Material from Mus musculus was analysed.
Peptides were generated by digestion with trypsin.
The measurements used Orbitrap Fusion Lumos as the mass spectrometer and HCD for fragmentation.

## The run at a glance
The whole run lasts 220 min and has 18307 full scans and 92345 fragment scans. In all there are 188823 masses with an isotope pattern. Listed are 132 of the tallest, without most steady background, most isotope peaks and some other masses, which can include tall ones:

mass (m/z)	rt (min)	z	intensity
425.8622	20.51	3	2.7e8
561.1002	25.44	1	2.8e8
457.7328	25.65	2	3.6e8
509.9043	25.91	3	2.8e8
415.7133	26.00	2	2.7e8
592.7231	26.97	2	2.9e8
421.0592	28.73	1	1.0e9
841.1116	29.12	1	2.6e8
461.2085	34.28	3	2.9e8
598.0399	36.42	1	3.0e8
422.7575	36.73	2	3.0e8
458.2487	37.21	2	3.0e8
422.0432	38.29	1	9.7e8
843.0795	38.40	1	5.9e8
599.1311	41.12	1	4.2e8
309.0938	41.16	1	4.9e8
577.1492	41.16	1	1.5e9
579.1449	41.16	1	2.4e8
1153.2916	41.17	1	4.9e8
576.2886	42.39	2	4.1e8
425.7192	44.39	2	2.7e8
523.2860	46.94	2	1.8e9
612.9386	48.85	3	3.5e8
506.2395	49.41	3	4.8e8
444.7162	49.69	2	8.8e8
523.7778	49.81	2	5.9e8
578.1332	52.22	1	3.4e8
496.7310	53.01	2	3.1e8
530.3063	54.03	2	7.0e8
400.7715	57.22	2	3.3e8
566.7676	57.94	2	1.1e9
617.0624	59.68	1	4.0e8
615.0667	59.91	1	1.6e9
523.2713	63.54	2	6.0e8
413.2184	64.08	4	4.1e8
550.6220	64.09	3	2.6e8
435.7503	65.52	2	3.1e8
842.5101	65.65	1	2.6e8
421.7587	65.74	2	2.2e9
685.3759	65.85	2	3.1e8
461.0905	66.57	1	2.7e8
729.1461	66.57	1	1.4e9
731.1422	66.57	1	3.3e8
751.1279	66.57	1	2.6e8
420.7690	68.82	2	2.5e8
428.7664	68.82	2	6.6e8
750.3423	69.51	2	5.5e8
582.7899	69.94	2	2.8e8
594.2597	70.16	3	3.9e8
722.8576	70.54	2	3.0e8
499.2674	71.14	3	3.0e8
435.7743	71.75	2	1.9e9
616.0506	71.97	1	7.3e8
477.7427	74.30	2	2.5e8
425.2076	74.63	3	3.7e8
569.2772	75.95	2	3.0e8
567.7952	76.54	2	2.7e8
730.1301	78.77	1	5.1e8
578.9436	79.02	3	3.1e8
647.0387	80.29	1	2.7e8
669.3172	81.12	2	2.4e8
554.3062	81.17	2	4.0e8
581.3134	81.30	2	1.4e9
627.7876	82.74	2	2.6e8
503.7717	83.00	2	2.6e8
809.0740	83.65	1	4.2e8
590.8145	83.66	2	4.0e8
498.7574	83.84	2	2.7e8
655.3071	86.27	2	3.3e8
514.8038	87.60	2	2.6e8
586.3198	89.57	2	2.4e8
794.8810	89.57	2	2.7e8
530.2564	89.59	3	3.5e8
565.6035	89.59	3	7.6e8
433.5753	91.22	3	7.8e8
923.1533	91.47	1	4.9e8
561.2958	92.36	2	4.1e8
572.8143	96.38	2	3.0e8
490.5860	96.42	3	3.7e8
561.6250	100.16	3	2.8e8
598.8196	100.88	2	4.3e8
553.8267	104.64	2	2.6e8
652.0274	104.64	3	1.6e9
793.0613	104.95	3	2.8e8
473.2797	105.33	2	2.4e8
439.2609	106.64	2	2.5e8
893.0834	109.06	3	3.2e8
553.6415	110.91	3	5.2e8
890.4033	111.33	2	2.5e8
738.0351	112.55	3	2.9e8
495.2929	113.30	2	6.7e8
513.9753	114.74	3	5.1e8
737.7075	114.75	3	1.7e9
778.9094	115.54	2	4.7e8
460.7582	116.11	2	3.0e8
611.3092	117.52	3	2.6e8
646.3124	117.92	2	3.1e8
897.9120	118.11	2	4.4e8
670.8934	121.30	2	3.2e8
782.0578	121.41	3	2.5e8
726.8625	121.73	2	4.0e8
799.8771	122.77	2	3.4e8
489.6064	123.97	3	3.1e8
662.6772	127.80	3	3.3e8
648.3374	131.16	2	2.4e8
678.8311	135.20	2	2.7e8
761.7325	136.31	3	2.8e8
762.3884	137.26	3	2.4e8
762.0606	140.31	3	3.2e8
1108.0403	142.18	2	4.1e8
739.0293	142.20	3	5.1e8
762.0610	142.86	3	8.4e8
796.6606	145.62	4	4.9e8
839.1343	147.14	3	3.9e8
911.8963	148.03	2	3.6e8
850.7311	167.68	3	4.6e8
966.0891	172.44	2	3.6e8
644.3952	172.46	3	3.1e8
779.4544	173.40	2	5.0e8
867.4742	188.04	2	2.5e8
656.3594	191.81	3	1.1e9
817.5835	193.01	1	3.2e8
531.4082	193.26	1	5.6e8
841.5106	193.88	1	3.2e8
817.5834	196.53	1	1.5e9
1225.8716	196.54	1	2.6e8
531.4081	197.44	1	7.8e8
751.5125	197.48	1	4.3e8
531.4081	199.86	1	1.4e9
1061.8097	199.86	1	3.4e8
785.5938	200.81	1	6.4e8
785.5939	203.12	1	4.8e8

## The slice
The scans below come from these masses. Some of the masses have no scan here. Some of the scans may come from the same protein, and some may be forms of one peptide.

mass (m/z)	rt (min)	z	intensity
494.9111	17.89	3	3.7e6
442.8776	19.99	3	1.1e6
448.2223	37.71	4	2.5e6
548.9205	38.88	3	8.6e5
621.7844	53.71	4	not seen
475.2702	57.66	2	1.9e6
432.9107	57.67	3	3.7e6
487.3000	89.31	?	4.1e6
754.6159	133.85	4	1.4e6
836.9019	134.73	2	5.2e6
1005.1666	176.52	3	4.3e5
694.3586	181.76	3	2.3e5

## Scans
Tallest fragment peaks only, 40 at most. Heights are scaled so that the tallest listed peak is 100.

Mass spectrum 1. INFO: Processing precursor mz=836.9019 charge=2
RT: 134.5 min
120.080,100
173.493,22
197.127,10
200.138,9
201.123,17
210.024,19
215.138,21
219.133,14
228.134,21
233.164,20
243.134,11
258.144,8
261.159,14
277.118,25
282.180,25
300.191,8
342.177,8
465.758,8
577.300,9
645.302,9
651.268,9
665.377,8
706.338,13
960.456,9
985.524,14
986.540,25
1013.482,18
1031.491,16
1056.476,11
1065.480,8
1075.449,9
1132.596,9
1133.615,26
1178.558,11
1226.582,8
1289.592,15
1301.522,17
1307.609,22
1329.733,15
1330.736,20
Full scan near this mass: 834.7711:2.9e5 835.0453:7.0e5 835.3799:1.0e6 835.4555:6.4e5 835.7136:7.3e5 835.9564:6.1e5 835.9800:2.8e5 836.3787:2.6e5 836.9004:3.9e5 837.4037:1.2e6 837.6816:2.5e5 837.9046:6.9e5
Peaks accounted for: 219.13 y2+; 243.13 b2+; 960.46 b8+; 1031.49 b9+; 1178.56 b10+; 1307.61 b11+; 201.12 y2-H2O+; 1013.48 b9-H2O+; 1289.59 b11-H2O+; 645.30 b11-H2O++; 215.14 a2+; 120.08 immonium F
Call: ELTEEKETAFEFLS, good, 90%
Source protein: Malate dehydrogenase, cytoplasmic (Mdh1, P14152)

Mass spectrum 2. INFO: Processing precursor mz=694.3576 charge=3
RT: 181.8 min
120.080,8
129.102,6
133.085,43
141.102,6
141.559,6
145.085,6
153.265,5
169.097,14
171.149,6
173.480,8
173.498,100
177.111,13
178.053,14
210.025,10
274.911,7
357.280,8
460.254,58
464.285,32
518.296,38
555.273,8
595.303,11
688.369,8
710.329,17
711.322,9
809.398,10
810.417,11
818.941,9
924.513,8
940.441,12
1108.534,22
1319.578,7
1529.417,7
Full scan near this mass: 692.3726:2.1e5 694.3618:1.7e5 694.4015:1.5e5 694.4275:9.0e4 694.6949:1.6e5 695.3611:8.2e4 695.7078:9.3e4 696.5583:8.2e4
Peaks accounted for: 595.30 y5+; 710.33 y6+; 809.40 y7+; 940.44 y8+; 1108.53 y10+; 171.15 a2+; 120.08 immonium F
Call: VVLQDFTGIPAMVDFAAMR, good, 90%
Source protein: Iron-responsive element-binding protein 2 (Ireb2, Q811J3)

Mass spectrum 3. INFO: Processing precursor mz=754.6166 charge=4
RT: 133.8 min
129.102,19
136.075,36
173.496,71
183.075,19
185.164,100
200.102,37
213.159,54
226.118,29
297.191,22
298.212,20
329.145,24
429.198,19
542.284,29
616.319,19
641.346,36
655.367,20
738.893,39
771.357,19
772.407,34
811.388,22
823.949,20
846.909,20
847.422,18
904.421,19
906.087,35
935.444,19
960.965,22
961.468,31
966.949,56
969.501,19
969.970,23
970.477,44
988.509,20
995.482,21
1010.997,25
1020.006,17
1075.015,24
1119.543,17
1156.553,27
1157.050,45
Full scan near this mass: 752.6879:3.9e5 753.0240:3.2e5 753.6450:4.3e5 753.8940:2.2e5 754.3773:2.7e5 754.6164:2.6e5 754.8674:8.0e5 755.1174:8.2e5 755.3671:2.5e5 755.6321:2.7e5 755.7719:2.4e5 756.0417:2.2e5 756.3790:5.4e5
Peaks accounted for: 995.48 y8+; 846.91 y14++; 904.42 y15++; 960.97 y16++; 1075.02 y18++; 1156.55 y19++; 771.36 y19+++; 213.16 b2+; 1011.00 b17++; 129.10 y1-H2O+; 185.16 a2+; 329.15 internal AQE; 136.08 immonium Y; 961.47 y16++ isotope; 1157.05 y19++ isotope
Call: LVAQEYYEVLDHC(cam)SSILNKYDDNVK, good, 90%
Source protein: AH receptor-interacting protein (Aip, O08915)

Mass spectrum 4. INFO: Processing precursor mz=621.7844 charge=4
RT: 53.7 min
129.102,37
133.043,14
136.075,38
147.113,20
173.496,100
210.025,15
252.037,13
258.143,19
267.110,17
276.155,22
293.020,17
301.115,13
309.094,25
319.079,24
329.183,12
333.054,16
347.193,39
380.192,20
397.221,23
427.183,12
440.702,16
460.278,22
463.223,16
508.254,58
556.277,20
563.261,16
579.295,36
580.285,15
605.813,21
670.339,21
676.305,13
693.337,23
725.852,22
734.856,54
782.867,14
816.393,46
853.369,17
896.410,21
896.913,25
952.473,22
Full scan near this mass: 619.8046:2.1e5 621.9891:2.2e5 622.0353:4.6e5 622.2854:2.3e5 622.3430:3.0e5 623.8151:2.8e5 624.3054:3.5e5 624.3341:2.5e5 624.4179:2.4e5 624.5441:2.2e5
Peaks accounted for: 147.11 y1+; 276.16 y2+; 347.19 y3+; 460.28 y4+; 556.28 y9++; 605.81 y10++; 670.34 y11++; 734.86 y12++; 816.39 y13++; 896.41 y14++; 267.11 b2+; 380.19 b3+; 508.25 b4+; 579.30 b5+; 693.34 b6+; 853.37 b7+; 427.18 b7++; 129.10 y1-H2O+; 258.14 y2-H2O+; 329.18 y3-H2O+; 725.85 y12-H2O++; 676.31 b6-NH3+; 133.04 immonium C(cam); 136.08 immonium Y; 896.91 y14++ isotope
Call: HELQANC(cam)YEEVKDRC(triox)TLAEK, fair, 80%; something else, speculative, 20%
Source protein: Cofilin-1 (Cfl1, P18760), if the peptide is right

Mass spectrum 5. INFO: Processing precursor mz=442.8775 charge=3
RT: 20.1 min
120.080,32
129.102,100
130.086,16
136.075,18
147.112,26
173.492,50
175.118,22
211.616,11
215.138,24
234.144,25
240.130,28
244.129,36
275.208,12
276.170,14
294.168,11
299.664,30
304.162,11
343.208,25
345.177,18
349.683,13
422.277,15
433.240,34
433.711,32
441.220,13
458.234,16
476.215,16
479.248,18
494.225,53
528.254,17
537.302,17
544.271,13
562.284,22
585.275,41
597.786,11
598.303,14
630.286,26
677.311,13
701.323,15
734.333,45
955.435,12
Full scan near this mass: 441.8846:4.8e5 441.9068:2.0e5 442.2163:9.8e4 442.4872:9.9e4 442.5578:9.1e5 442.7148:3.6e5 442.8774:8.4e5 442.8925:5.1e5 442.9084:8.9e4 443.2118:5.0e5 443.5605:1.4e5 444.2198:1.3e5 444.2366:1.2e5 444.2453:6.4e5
Peaks accounted for: 147.11 y1+; 234.14 y2+; 244.13 b2+; 701.32 b7+; 129.10 y1-H2O+; 130.09 y1-NH3+; 120.08 immonium F
Call: KDSEPGSSASFSK, fair, 80%; C(cam)VDLYNQAQSK isolated at M+1, speculative, 10%
More than one sequence is compatible with the scan.
Source protein: mRNA-capping enzyme (Rngtt, O55236), if the peptide is right

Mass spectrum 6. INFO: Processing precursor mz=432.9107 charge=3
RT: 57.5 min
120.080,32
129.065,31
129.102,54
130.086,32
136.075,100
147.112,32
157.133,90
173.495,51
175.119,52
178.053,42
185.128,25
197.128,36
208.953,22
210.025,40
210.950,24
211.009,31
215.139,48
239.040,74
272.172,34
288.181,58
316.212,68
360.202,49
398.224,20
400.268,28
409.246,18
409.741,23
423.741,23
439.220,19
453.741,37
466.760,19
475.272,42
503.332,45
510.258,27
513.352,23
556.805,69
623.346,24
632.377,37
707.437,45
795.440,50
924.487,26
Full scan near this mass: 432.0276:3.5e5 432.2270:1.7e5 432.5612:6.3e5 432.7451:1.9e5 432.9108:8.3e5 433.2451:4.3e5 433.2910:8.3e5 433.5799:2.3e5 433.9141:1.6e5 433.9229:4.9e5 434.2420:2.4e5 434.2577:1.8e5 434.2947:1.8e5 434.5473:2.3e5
Peaks accounted for: 175.12 y1+; 272.17 y2+; 400.27 y3+; 513.35 y4+; 707.44 y6+; 475.27 y8++; 556.81 y9++; 185.13 b2+; 409.74 y7-NH3++; 466.76 y8-NH3++; 157.13 a2+; 136.08 immonium Y
Call: ALYNQGHIKPR, firm, 99%
Source protein: Synaptic vesicle membrane protein VAT-1 homolog (Vat1, Q62465)

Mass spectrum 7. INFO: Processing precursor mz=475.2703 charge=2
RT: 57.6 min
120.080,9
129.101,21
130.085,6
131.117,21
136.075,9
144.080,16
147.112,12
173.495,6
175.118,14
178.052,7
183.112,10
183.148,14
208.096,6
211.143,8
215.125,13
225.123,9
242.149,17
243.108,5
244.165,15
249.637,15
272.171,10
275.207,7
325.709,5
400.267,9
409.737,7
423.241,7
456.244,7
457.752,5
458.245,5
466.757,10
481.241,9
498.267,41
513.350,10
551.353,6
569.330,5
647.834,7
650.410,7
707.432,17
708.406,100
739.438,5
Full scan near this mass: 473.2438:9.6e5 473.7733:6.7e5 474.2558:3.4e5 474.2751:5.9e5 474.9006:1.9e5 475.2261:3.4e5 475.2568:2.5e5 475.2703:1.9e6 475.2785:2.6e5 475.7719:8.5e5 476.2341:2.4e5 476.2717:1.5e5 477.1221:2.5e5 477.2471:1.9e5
Against scan 6, the neutral mass is about 347.18 Da lighter. The two peak together, so the shorter may have broken off the longer in the ion source. Recurring here: scan 6's y1+, y2+, y3+, y4+ and y6+.
Peaks accounted for: 175.12 y1+; 272.17 y2+; 400.27 y3+; 513.35 y4+; 650.41 y5+; 325.71 y5++; 707.43 y6+; 243.11 b2+; 409.74 y7-NH3++; 466.76 precursor-NH3++
Call: NQGHIKPR, firm, 99%
Source protein: Synaptic vesicle membrane protein VAT-1 homolog (Vat1, Q62465)

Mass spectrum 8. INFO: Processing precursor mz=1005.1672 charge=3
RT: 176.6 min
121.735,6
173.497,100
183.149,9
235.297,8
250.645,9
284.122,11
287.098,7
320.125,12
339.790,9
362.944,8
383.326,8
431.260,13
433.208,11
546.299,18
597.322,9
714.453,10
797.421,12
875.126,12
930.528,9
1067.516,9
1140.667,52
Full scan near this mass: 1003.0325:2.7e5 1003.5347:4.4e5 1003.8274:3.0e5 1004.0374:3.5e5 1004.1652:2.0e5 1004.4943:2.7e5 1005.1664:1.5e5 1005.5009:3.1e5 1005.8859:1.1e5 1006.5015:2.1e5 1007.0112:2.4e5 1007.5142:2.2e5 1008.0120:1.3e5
Peaks accounted for: 431.26 y4+; 714.45 y7+; 930.53 y9+; 1140.67 y11+; 433.21 b4+; 546.30 b5+; 320.13 internal GFD; 597.32 internal PLSEAV
Call: LGFDIVGYGC(cam)STC(cam)VGNTAPLSEAVLNAVK isolated at M+1, tentative, 60%; something else, tentative, 40%
Source protein: Iron-responsive element-binding protein 2 (Ireb2, Q811J3), if the peptide is right

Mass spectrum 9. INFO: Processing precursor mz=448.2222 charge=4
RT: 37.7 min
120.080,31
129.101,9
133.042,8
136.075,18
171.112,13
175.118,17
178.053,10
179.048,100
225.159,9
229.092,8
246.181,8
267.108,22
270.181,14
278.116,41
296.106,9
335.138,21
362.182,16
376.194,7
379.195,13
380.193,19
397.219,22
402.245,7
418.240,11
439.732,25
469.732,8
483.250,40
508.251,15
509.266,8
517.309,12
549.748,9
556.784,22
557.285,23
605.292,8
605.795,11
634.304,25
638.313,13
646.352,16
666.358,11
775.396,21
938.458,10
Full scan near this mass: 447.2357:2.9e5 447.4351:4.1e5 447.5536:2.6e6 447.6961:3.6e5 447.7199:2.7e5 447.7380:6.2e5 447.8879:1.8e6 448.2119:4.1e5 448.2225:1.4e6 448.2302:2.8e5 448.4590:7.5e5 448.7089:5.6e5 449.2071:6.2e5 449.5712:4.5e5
Peaks accounted for: 175.12 y1+; 418.24 y3+; 517.31 y4+; 267.11 b2+; 380.19 b3+; 508.25 b4+; 362.18 b3-H2O+; 133.04 immonium C(cam); 136.08 immonium Y
Call: HELQANC(cam)YEKVKDR, good, 90%
Source protein: a variant or close relative of Cofilin-1 (Cfl1, P18760)

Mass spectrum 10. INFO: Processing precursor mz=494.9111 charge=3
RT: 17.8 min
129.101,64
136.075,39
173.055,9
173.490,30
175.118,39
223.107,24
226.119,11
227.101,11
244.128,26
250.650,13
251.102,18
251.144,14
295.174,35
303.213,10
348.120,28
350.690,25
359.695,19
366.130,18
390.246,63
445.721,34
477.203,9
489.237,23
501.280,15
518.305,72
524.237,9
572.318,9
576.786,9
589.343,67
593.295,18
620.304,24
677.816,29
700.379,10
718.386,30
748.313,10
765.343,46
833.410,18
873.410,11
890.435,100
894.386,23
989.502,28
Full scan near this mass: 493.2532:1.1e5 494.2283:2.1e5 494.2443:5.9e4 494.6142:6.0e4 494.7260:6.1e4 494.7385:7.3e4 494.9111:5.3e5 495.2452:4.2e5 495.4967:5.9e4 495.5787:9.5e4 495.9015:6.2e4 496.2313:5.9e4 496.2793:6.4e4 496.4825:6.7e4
Peaks accounted for: 175.12 y1+; 303.21 y2+; 390.25 y3+; 576.79 y11++; 620.30 y12++; 677.82 y13++; 244.13 b2+; 226.12 b2-H2O+; 227.10 b2-NH3+; 489.24 precursor-NH3+++
Call: KDSEPGSSASFSKR, good, 90%
Source protein: mRNA-capping enzyme (Rngtt, O55236)

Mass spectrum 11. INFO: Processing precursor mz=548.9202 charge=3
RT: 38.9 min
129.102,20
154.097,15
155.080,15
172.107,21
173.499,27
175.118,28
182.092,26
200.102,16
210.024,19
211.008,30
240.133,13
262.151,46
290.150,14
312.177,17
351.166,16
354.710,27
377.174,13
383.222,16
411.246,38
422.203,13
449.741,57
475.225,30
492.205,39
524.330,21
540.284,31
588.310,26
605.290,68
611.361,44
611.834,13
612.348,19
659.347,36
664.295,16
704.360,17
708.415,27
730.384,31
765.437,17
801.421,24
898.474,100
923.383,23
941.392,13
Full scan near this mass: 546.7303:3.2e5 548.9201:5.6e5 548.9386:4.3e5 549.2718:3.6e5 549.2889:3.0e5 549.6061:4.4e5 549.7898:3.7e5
Peaks accounted for: 175.12 y1+; 262.15 y2+; 377.17 y3+; 492.21 y4+; 605.29 y5+; 704.36 y6+; 941.39 b9+; 923.38 b9-H2O+
Call: TLHSDNEGSVIDDSR, good, 90%
Source protein: AH receptor-interacting protein (Aip, O08915)

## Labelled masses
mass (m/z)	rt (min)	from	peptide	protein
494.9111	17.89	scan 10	KDSEPGSSASFSKR	Rngtt
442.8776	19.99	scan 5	KDSEPGSSASFSK (uncertain)	Rngtt, if the peptide is right
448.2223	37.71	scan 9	HELQANC(cam)YEKVKDR	a variant or close relative of Cfl1
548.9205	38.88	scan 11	TLHSDNEGSVIDDSR	Aip
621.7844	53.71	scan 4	HELQANC(cam)YEEVKDRC(triox)TLAEK (uncertain)	Cfl1, if the peptide is right
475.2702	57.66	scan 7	NQGHIKPR	Vat1
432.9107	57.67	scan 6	ALYNQGHIKPR	Vat1
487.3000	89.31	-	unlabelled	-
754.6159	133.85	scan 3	LVAQEYYEVLDHC(cam)SSILNKYDDNVK	Aip
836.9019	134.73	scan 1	ELTEEKETAFEFLS	Mdh1
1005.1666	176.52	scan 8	LGFDIVGYGC(cam)STC(cam)VGNTAPLSEAVLNAVK isolated at M+1 (uncertain)	Ireb2, if the peptide is right
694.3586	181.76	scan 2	VVLQDFTGIPAMVDFAAMR	Ireb2

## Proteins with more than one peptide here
- Scans 3 and 11: 2 peptides of AH receptor-interacting protein (Aip, O08915). These scans cover residues 40-54 and 242-266 of its 330 residues.
- Scans 6 and 7: 2 peptides of Synaptic vesicle membrane protein VAT-1 homolog (Vat1, Q62465). These scans cover residues 360-370 of its 406 residues.